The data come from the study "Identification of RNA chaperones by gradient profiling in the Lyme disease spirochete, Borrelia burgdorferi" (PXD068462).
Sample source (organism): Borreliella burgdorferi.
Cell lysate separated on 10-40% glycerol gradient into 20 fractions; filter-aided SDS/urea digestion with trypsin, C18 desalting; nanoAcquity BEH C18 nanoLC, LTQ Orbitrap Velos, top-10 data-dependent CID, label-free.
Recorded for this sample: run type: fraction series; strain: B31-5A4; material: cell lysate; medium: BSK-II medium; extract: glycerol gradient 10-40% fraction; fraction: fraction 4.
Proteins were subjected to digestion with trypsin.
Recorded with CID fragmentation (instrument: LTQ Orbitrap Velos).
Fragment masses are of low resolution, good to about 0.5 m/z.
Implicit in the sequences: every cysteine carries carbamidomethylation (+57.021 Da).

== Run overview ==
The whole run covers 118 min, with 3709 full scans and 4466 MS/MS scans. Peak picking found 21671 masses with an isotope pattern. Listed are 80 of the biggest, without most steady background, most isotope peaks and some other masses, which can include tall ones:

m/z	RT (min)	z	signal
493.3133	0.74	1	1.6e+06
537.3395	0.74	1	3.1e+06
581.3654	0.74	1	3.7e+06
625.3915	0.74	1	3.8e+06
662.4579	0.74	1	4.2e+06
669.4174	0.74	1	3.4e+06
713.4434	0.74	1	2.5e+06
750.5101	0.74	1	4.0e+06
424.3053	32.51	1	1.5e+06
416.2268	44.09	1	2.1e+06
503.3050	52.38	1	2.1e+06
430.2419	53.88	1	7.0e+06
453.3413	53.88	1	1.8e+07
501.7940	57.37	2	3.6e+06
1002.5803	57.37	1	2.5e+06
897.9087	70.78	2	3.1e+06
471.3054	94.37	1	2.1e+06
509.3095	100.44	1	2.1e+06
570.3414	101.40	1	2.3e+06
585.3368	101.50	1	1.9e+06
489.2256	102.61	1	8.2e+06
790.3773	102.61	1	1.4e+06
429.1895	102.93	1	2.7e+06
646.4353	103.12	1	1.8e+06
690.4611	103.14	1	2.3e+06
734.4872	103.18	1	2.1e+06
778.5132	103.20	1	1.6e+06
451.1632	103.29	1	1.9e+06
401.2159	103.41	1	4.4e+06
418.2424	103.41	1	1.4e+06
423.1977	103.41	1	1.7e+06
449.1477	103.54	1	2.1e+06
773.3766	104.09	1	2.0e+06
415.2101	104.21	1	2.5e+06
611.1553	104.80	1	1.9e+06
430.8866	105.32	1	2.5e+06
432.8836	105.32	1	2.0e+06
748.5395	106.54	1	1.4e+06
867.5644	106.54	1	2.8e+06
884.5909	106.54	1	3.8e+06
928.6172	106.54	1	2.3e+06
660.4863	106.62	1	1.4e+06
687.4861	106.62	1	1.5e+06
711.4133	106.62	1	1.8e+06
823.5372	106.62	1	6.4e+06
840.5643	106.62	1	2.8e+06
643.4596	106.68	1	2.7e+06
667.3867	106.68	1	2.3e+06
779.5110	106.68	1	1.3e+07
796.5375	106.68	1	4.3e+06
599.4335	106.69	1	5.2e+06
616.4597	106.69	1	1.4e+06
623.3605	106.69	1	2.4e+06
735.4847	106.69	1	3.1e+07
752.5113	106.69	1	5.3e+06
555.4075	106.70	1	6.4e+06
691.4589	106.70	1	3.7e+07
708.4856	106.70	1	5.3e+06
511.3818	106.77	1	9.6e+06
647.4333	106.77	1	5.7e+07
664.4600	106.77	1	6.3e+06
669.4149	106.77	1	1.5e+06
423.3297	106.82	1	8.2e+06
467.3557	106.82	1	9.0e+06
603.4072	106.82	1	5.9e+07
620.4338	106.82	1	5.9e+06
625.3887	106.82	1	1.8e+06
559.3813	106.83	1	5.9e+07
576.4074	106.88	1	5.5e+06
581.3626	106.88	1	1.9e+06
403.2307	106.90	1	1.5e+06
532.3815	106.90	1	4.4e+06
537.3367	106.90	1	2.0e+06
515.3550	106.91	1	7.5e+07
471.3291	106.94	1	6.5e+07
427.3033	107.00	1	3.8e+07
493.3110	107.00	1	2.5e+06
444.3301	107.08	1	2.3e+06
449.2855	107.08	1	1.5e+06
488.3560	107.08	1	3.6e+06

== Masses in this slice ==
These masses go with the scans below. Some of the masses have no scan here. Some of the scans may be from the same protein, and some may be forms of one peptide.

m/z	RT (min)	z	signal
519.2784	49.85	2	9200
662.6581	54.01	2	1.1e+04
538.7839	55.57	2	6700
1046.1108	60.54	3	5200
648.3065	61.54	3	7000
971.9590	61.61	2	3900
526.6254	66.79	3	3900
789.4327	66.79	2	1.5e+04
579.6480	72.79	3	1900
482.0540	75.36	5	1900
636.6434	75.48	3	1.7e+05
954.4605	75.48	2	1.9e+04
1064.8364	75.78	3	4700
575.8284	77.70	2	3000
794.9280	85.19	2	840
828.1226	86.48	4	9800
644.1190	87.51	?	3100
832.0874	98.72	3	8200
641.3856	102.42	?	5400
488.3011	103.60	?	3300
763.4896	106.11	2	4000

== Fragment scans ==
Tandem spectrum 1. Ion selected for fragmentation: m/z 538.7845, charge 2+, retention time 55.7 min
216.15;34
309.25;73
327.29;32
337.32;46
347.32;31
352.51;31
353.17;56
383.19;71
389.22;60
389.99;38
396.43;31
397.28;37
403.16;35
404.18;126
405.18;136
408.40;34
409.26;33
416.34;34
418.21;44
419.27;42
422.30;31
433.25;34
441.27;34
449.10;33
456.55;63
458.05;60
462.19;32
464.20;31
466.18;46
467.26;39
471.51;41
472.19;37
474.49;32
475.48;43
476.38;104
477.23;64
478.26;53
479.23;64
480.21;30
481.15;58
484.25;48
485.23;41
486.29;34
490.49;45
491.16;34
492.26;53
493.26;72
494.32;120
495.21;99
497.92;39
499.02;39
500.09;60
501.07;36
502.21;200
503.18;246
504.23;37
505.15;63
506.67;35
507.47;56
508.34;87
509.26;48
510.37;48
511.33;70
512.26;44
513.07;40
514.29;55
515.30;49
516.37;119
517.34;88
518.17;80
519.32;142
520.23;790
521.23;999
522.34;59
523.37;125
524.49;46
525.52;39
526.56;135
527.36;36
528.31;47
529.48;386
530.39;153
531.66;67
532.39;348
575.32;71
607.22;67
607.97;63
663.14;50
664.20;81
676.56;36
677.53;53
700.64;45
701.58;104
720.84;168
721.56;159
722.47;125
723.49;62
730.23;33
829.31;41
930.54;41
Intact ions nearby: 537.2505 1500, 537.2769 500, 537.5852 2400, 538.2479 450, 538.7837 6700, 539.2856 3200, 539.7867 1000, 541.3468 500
Hits: no confident match

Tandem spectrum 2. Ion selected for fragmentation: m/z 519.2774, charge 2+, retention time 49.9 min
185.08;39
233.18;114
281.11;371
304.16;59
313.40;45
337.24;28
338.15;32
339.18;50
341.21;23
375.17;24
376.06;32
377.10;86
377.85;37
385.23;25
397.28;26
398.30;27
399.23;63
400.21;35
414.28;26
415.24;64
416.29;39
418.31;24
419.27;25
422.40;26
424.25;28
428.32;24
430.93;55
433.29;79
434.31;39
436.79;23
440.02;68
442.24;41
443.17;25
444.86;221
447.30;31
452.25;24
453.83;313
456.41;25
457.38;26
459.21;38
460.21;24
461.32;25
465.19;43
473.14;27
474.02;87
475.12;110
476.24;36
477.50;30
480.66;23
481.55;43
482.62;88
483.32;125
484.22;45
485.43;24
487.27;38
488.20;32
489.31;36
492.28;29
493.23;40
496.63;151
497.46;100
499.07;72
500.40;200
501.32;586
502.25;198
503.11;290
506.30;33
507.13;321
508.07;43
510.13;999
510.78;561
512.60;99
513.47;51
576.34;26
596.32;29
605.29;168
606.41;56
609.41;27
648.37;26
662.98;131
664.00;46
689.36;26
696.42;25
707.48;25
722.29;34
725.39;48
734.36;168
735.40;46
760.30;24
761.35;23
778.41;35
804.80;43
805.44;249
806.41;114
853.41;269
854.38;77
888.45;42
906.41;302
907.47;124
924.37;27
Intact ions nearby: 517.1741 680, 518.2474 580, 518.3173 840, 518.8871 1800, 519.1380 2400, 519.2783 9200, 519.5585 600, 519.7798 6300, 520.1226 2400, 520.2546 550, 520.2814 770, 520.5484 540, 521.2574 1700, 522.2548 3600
Hits:
* LAKEYEATL [very high, 99%]
From: Albumin (ALB, P02769, Bos taurus), a common contaminant
Labelled peaks: b(2) (185.08); y(2) (233.18); y(3) (304.16); y(4)-H2O (415.24); b(4)-H2O (424.25); y(4) (433.29); b(4) (442.24); b(8)++ or y(8)-H2O++ (453.83); p-H2O++ (510.13); y(5) (596.32); b(5) (605.29); b(5) M+1 (606.41); y(6) (725.39); b(6) (734.36); b(6) M+1 (735.40); b(7) (805.44); b(7) M+1 (806.41); y(7) (853.41); y(7) M+1 (854.38); b(8)-H2O (888.45); b(8) (906.41); y(8) (924.37)

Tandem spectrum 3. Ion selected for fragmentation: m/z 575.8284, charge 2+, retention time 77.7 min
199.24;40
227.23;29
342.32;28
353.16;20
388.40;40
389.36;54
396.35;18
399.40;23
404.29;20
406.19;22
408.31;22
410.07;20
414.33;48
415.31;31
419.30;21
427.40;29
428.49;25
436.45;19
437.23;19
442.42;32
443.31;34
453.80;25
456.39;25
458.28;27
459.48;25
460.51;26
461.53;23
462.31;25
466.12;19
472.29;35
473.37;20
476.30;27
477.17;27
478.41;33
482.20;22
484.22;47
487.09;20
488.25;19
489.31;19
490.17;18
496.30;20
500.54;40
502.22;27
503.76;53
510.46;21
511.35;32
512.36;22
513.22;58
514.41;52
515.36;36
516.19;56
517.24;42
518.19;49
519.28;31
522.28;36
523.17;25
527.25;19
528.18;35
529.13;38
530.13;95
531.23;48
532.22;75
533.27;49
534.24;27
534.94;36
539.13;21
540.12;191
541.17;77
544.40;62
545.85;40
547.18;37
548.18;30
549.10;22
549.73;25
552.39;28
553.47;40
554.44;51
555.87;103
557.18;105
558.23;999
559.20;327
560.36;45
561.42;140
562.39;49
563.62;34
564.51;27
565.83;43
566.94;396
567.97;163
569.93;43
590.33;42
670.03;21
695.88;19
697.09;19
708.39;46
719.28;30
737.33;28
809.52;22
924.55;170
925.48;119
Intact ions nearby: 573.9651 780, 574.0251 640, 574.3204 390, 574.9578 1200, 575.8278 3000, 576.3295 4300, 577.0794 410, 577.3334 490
Hits:
* IIDTFFPVAK [very high, 98%]
From: V-type ATP synthase alpha chain (atpA, O51121)
Labelled peaks: a(2) (199.24); b(2) (227.23); b(3) (342.32); y(4) (414.33); b(4) (443.31); y(5) (561.42); p-H2O++ (566.94); b(5) (590.33); y(6) (708.39); y(7) (809.52); y(8) (924.55); y(8) M+1 (925.48)

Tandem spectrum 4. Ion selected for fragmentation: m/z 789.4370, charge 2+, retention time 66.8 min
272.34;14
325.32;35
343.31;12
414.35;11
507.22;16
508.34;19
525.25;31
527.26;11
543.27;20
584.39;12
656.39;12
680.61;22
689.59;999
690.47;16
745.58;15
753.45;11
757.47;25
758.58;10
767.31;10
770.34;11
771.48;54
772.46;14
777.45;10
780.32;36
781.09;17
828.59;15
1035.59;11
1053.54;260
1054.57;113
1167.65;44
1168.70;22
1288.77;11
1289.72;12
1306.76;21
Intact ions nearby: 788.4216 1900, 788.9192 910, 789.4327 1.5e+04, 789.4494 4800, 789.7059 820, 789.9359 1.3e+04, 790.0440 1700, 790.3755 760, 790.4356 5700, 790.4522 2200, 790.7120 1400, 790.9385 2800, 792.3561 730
Hits:
* SLPLNPQATIEAAPR [very high, 99%]
From: Glycerol-3-phosphate dehydrogenase (glpA, A5JJM3)
Labelled peaks: y(3)-H2O (325.32); y(13)-H2O++ (680.61); y(13)++ (689.59); y(7) (757.47); y(7) M+1 (758.58); p-H2O++ (780.32); y(10) (1053.54); y(10) M+1 (1054.57); y(11) (1167.65); y(11) M+1 (1168.70); b(13) (1306.76)

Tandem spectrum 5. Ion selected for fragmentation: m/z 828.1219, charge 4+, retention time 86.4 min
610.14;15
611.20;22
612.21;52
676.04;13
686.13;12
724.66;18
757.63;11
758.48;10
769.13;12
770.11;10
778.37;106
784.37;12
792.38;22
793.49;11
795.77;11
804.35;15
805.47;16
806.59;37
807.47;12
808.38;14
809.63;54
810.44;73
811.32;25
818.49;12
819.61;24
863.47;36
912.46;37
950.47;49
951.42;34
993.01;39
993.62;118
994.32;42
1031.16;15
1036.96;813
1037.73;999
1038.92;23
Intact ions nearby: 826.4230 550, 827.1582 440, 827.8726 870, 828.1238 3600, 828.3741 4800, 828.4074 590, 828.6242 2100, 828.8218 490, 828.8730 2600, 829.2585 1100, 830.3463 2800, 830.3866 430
Hits:
* TVMENFVAFVDKCCAADDKEACFAVEGPK selected as M+1 [moderate, 65%]
* TVMEN(deam)FVAFVDKCCAADDKEACFAVEGPK [very low, 15%]
The 1 Da shift has two readings: isotope or deamidation.
From: Albumin (ALB, P02769, Bos taurus), a common contaminant
Labelled peaks for the leading candidate: y(27)+++ (1036.96); b(18)++ (1037.73)

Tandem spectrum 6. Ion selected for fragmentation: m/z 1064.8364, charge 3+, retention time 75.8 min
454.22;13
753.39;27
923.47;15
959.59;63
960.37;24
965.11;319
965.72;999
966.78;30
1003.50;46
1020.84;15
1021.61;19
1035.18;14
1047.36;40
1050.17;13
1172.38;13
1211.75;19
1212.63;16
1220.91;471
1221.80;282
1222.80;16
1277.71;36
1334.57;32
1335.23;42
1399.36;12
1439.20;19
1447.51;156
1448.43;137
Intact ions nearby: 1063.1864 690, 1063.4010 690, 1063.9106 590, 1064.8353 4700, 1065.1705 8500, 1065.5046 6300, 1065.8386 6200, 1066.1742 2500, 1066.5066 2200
Hits:
* DAIPENLPPLTADFAEDKDVCKNYQ(deam)EAK [low, 45%]
* DAIPENLPPLTADFAEDKDVCKN(deam)YQEAK [very low, 35%]
Too few site-determining ions to place the modification firmly.
From: Albumin (ALB, P02769, Bos taurus), a common contaminant, if the peptide is right
Labelled peaks for the leading candidate: y(25)+++ (965.11); y(21)++ or b(22)++ (1220.91); y(23)++ (1334.57); y(25)++ (1447.51)

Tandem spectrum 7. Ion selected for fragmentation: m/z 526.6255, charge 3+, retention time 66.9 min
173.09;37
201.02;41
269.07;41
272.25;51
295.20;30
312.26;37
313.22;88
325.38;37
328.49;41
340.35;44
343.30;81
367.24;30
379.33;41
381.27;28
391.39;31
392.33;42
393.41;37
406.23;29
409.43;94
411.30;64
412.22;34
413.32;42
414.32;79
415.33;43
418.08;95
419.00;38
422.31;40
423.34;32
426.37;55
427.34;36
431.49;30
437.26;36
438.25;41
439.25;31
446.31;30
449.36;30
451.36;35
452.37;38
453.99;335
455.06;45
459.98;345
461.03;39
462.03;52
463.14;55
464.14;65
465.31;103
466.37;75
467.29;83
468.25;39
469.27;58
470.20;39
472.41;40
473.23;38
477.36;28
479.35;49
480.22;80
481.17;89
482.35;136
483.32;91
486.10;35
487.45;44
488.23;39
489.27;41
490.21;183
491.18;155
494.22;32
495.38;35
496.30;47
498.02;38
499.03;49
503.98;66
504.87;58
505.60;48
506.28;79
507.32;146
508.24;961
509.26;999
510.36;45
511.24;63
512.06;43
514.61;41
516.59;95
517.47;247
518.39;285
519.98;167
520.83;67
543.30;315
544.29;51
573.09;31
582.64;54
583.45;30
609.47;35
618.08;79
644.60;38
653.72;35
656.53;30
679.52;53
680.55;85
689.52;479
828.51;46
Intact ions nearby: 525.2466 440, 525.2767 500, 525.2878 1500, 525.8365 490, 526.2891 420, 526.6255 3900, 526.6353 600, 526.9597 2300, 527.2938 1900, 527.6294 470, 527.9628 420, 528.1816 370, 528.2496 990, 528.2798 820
Hits:
* SLPLNPQATIEAAPR [very high, 99%]
From: Glycerol-3-phosphate dehydrogenase (glpA, A5JJM3)
Labelled peaks: y(3) (343.30); y(4) (414.32); b(5)-H2O (507.32); b(5)-NH3 (508.24); b(10)-H2O++ (509.26); b(10)++ or y(10)-H2O++ (518.39); y(5) (543.30); y(5) M+1 (544.29); y(13)-H2O++ (680.55); y(13)++ (689.52); y(8) (828.51)

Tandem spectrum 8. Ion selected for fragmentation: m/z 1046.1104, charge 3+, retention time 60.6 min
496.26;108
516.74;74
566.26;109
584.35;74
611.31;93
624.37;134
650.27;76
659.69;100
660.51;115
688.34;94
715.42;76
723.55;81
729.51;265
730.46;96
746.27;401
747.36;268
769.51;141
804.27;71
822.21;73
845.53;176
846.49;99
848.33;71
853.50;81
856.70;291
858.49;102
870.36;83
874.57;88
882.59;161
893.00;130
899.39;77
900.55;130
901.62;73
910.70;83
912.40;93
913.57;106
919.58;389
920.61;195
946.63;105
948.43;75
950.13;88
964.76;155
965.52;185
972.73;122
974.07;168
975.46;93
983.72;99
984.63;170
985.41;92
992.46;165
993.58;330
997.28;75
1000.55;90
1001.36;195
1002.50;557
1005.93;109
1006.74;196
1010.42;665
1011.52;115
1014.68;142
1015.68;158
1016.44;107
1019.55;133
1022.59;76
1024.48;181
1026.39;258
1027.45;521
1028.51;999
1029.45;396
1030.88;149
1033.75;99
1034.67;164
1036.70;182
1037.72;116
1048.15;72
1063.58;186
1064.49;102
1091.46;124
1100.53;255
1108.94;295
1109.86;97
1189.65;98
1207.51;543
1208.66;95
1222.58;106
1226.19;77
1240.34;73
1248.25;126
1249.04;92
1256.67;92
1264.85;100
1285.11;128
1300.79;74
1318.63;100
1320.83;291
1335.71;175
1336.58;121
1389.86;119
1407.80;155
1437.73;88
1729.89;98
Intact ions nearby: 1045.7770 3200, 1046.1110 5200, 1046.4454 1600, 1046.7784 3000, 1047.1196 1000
Hits:
* SDEYNSHDEYTCQVAQ(deam)GSGSPVVQSFSR selected as M+1 [low, 55%]
* SDEYNSHDEYTCQ(deam)VAQGSGSPVVQSFSR selected as M+1 [very low, 35%]
Labelled peaks for the leading candidate: y(4) (496.26); y(5) (624.37); y(6) (723.55); b(15)++ (900.55); y(8) (919.58); y(8) M+1 (920.61); b(17)++ (993.58); y(9) (1006.74); y(10) (1063.58); y(10) M+1 (1064.49); b(20)++ (1108.94); y(12)-H2O (1189.65); y(12) (1207.51); y(12) M+1 (1208.66); b(10) (1240.34); b(23)++ (1256.67); b(24)++ (1320.83); y(14) (1407.80); b(26)++ (1437.73)

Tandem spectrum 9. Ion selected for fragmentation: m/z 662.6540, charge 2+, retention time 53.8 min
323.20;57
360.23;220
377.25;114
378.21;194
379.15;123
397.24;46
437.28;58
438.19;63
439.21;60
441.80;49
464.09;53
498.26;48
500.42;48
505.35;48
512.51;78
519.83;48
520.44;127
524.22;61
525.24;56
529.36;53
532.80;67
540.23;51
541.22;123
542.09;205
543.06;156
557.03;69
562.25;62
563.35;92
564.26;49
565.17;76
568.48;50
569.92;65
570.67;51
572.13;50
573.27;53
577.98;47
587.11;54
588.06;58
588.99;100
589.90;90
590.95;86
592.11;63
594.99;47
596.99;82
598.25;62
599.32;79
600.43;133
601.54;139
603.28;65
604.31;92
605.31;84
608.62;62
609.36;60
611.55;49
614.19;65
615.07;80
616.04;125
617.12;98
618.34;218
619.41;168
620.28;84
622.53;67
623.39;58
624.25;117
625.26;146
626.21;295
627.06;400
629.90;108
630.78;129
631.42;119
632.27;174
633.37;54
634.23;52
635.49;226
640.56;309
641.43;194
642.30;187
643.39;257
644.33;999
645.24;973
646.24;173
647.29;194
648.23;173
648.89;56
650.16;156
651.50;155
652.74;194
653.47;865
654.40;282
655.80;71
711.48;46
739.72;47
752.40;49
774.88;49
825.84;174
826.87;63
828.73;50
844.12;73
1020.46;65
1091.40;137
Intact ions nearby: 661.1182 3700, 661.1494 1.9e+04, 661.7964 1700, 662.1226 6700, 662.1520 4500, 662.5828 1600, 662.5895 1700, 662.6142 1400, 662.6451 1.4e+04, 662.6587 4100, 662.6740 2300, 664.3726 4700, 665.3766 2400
Hits: no confident match

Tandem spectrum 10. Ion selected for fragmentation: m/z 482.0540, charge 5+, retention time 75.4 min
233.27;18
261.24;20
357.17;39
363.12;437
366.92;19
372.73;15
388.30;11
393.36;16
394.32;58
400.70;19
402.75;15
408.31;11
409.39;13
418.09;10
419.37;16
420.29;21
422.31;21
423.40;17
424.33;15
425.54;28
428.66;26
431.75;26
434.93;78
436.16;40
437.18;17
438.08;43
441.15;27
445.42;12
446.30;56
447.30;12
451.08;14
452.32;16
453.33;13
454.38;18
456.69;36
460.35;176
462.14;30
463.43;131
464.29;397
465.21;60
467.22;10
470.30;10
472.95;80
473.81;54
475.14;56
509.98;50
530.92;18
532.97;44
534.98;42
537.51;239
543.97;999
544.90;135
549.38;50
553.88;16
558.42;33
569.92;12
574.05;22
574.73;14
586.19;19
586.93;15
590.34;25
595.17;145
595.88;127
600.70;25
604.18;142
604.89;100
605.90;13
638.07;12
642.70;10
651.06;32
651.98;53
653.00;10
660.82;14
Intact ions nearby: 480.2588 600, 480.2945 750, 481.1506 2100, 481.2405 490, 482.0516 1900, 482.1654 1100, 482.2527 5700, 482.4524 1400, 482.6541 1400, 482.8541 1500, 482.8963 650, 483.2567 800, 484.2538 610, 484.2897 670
Hits: none found

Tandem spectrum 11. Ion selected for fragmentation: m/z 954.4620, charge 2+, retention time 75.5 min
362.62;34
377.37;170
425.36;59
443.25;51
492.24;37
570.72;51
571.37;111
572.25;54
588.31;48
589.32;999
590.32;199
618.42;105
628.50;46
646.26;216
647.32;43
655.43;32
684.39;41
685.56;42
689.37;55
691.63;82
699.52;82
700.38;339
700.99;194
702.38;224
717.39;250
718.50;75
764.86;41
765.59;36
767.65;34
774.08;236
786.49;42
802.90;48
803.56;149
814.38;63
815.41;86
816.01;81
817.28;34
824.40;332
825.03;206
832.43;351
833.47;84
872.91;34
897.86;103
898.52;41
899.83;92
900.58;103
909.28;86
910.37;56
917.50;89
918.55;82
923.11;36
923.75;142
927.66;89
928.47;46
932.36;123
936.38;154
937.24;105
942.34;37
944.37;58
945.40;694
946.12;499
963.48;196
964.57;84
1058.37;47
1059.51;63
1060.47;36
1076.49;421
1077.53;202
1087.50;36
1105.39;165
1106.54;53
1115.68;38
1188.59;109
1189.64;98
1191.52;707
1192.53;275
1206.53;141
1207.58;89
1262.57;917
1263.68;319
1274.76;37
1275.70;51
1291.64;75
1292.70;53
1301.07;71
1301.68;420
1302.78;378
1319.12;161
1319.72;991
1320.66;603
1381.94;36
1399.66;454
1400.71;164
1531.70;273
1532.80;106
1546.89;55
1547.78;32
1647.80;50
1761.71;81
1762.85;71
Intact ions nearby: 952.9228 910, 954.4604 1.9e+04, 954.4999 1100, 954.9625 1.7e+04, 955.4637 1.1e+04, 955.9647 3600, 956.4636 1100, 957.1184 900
Hits:
* LFTFHADICTLPDTEK [very high, 99%]
From: Albumin (ALB, P02769, Bos taurus), a common contaminant
Labelled peaks: y(3) (377.37); y(4) (492.24); y(5)-H2O (571.37); y(5) (589.32); y(5) M+1 (590.32); a(5) (618.42); b(5) (646.26); b(5) M+1 (647.32); y(6)-H2O (684.39); a(6) (689.37); b(6)-H2O (699.52); y(12)++ (700.38); y(6) (702.38); b(6) (717.39); b(6) M+1 (718.50); y(13)++ (774.08); y(7)-NH3 (786.49); y(7) (803.56); b(7)-H2O (814.38); b(7)-NH3 or y(14)-H2O++ (815.41); y(14)++ (824.40); b(7) (832.43); b(7) M+1 (833.47); y(15)++ (897.86); a(8) (917.50); y(8) (963.48); y(8) M+1 (964.57); y(9)-NH3 (1059.51); y(9)-NH3 M+1 (1060.47); y(9) (1076.49); y(9) M+1 (1077.53); b(9)-H2O (1087.50); b(9) (1105.39); b(9) M+1 (1106.54); b(10)-H2O (1188.59); b(10)-H2O M+1 (1189.64); y(10) (1191.52); y(10) M+1 (1192.53); b(10) (1206.53); b(10) M+1 (1207.58); y(11) (1262.57); y(11) M+1 (1263.68); a(11) (1291.64); b(11)-H2O (1301.68); b(11)-H2O M+1 (1302.78); b(11) (1319.72); b(11) M+1 (1320.66); y(12) (1399.66); y(12) M+1 (1400.71); b(13) (1531.70); b(13) M+1 (1532.80); y(14) (1647.80); b(15) (1761.71); b(15) M+1 (1762.85)

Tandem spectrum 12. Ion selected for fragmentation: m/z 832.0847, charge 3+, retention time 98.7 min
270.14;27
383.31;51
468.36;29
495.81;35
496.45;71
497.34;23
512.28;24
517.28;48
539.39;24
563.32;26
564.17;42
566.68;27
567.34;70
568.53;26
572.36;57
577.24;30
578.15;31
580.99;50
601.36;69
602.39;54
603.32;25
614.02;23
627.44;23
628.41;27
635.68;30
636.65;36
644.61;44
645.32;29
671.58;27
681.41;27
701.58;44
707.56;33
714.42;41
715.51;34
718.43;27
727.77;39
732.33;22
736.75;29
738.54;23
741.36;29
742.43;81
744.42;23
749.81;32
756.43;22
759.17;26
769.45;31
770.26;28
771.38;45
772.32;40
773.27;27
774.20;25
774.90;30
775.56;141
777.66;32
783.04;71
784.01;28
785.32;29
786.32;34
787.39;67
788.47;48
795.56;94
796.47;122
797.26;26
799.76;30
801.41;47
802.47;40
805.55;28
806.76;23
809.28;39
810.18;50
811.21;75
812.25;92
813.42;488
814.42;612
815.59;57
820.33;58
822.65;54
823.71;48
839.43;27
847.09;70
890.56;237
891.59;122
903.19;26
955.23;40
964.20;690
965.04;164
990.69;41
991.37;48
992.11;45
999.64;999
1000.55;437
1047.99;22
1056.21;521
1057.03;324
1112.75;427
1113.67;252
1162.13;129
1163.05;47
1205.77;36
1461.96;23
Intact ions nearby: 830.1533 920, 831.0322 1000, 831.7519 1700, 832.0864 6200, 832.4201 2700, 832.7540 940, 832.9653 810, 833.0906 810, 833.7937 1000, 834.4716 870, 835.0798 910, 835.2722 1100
Hits:
* GLVLIAFSQYLQQ(deam)CPFDEHVK selected as M+1 [low, 60%]
* GLVLIAFSQYLQ(deam)QCPFDEHVK selected as M+1 [very low, 25%]
From: Albumin (ALB, P02769, Bos taurus), a common contaminant
Labelled peaks for the leading candidate: b(3) (270.14); b(5) (496.45); b(5) M+1 (497.34); y(4) (512.28); b(6) (567.34); b(6) M+1 (568.53); y(5) (627.44); b(7) (714.42); y(18)+++ (742.43); y(12)++ (783.04); b(8) (801.41); b(14)++ (812.25); y(14)++ (890.56); y(15)++ (964.20); y(16)++ (999.64); y(17)++ or b(18)++ (1056.21); y(18)++ (1112.75); y(19)++ (1162.13); b(11) (1205.77)

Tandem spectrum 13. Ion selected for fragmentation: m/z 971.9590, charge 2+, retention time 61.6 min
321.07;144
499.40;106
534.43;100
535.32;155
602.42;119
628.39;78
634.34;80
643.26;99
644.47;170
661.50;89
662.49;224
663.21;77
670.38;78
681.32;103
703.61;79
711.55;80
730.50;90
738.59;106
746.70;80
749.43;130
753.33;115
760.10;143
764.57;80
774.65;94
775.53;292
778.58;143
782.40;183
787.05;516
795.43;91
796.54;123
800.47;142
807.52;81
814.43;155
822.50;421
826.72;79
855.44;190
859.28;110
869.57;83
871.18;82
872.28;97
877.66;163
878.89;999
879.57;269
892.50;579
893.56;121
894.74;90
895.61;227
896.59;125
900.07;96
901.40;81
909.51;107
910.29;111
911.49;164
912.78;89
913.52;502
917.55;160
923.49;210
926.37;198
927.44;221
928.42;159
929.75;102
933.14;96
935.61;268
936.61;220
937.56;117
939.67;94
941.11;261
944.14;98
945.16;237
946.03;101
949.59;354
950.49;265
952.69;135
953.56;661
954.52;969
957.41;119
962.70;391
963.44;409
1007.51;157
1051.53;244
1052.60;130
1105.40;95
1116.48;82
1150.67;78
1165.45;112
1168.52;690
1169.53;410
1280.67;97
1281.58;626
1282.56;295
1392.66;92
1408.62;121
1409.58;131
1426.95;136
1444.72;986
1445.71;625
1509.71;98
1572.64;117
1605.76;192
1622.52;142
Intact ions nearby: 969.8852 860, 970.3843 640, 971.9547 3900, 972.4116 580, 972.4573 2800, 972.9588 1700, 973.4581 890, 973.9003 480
Hits:
* ADLAKYICDN(deam)QDTISSK [moderate, 70%]
From: Albumin (ALB, P02769, Bos taurus), a common contaminant, if the peptide is right
Labelled peaks: y(3) (321.07); b(5) (499.40); y(5) (535.32); a(6) (634.34); b(6)-H2O (644.47); b(6) (662.49); b(7) (775.53); y(7) (778.58); y(13)++ (787.05); y(14)++ (822.50); y(15)++ (878.89); b(8)-H2O (917.55); b(8) (935.61); p-H2O++ (963.44); y(10)-H2O (1150.67); b(10) (1165.45); y(10) (1168.52); y(10) M+1 (1169.53); y(11) (1281.58); y(11) M+1 (1282.56); b(12) (1408.62); b(12) M+1 (1409.58); y(12) (1444.72); y(12) M+1 (1445.71); b(13) (1509.71); y(13) (1572.64); b(14)-NH3 (1605.76)

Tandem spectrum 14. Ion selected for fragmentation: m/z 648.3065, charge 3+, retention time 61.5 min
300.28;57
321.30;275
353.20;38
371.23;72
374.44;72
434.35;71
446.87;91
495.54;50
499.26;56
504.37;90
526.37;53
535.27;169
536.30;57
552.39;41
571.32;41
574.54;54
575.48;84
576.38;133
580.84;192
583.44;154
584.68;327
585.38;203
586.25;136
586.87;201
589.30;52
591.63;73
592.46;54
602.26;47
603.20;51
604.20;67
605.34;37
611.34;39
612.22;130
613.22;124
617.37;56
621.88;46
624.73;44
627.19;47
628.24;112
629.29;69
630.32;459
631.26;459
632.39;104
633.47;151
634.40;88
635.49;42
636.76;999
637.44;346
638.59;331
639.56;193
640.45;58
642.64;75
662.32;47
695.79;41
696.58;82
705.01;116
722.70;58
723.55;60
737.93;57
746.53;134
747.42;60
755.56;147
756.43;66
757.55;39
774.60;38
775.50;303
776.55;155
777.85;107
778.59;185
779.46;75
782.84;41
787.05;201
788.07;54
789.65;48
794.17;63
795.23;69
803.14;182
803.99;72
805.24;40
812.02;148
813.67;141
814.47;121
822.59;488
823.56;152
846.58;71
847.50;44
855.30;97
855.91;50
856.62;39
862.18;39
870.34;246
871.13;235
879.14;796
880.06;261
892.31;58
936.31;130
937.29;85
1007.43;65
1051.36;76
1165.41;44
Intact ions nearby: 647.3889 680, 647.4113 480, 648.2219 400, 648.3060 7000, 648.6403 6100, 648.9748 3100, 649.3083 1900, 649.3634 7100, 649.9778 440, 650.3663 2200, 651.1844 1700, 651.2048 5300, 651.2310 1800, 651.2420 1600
Hits: unassigned

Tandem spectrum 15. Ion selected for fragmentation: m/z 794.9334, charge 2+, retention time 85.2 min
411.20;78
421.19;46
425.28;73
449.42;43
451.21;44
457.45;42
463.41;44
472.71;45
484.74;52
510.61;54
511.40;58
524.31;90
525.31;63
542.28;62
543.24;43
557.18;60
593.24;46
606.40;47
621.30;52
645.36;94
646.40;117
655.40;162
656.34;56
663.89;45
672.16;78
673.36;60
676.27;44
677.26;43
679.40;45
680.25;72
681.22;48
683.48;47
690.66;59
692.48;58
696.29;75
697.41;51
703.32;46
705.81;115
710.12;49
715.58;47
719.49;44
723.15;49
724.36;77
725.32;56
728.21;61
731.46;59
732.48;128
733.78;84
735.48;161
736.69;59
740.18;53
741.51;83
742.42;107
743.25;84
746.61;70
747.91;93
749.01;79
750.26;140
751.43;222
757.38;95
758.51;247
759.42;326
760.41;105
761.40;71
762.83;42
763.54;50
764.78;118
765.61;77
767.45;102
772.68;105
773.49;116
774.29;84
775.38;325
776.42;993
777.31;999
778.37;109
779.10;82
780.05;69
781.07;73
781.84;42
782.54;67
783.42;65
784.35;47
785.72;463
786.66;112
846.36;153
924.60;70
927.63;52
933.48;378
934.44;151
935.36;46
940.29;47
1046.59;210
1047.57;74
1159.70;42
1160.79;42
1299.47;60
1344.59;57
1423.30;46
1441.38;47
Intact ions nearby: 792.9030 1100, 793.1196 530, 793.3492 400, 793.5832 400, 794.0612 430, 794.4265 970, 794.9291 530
Hits:
* EVEALLSSIDEIAAK selected as M+1 [low, 45%]
* EVEALISSIDELAAK selected as M+1 [low, 45%]
The I/L forms fit the peaks equally well.
From: Outer surface protein C (ospC, Q07337)
Labelled peaks for the leading candidate: b(4)-H2O (411.20); b(5)-H2O (524.31); b(5) (542.28); y(6) (646.40); b(6) (655.40); b(6) M+1 (656.34); b(7)-H2O (724.36); y(7)-H2O (741.51); b(7) (742.42); y(7) (759.42); y(7) M+1 (760.41); p-H2O++ (785.72); y(8) (846.36); b(9)-H2O (924.60); y(9) (933.48); y(9) M+1 (934.44); y(10) (1046.59); y(10) M+1 (1047.57); y(11) (1159.70)

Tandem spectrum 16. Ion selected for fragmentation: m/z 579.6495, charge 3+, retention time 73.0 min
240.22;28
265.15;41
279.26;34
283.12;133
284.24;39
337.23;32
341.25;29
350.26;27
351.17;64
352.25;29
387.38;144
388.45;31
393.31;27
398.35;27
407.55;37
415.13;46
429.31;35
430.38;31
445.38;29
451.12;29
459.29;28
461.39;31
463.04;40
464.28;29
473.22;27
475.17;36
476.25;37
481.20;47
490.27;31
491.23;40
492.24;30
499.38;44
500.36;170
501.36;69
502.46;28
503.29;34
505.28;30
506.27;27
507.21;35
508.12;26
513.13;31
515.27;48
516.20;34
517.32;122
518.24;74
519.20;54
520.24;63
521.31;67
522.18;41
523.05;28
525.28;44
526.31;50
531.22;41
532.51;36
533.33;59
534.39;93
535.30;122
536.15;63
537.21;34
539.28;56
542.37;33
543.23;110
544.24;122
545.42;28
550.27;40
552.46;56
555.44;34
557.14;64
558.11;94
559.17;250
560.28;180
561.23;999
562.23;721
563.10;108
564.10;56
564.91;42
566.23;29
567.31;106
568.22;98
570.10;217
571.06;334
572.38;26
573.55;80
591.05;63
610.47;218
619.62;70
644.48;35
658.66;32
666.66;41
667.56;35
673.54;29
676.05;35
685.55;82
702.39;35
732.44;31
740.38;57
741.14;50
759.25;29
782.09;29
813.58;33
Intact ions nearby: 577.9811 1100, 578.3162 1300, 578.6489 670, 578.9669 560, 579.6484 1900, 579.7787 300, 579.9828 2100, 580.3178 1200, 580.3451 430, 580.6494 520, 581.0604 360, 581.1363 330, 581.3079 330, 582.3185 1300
Hits:
* EKLGEYGFQNALIVR [very high, 99%]
From: Albumin (ALB, P02769, Bos taurus), a common contaminant
Labelled peaks: y(3) (387.38); y(3) M+1 (388.45); y(4) (500.36); y(4) M+1 (501.36); y(5) (571.06); b(11)-H2O++ (610.47); y(6) (685.55); y(7) (813.58)

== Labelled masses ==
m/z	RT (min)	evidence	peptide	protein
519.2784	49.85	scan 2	LAKEYEATL	ALB of Bos taurus, a contaminant
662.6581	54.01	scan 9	unlabelled	-
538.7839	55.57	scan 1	unlabelled	-
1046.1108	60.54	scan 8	SDEYNSHDEYTCQVAQ(deam)GSGSPVVQSFSR selected as M+1 (uncertain)	-
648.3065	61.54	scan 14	unlabelled	-
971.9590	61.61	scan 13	ADLAKYICDN(deam)QDTISSK (uncertain)	ALB of Bos taurus, a contaminant, if the peptide is right
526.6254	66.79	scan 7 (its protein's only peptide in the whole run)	SLPLNPQATIEAAPR	glpA (rests on one peptide)
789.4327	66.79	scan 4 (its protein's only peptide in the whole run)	SLPLNPQATIEAAPR	glpA (rests on one peptide)
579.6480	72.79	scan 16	EKLGEYGFQNALIVR	ALB of Bos taurus, a contaminant
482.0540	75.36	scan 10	unlabelled	-
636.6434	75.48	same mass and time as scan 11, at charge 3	LFTFHADICTLPDTEK	ALB of Bos taurus, a contaminant
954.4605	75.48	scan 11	LFTFHADICTLPDTEK	ALB of Bos taurus, a contaminant
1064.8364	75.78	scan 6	DAIPENLPPLTADFAEDKDVCKNYQ(deam)EAK (only a guess)	ALB of Bos taurus, a contaminant, if the peptide is right
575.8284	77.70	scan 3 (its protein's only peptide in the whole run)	IIDTFFPVAK	atpA (rests on one peptide)
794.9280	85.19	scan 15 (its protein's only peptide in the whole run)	EVEALLSSIDEIAAK selected as M+1 (I or L uncertain)	ospC (rests on one peptide)
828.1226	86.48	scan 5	TVMENFVAFVDKCCAADDKEACFAVEGPK selected as M+1 (uncertain)	ALB of Bos taurus, a contaminant
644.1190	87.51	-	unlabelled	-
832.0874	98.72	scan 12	GLVLIAFSQYLQQ(deam)CPFDEHVK selected as M+1 (uncertain)	ALB of Bos taurus, a contaminant
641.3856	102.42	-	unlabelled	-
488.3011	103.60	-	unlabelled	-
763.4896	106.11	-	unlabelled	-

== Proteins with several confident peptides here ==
- Scans 2, 5, 11, 12 and 16: 5 peptides of Albumin (ALB, P02769, Bos taurus), a common contaminant. These scans cover residues 45-65, 372-380, 419-433, 529-544 and 569-597 of its 607 residues. Scans 6 and 13 may belong here too.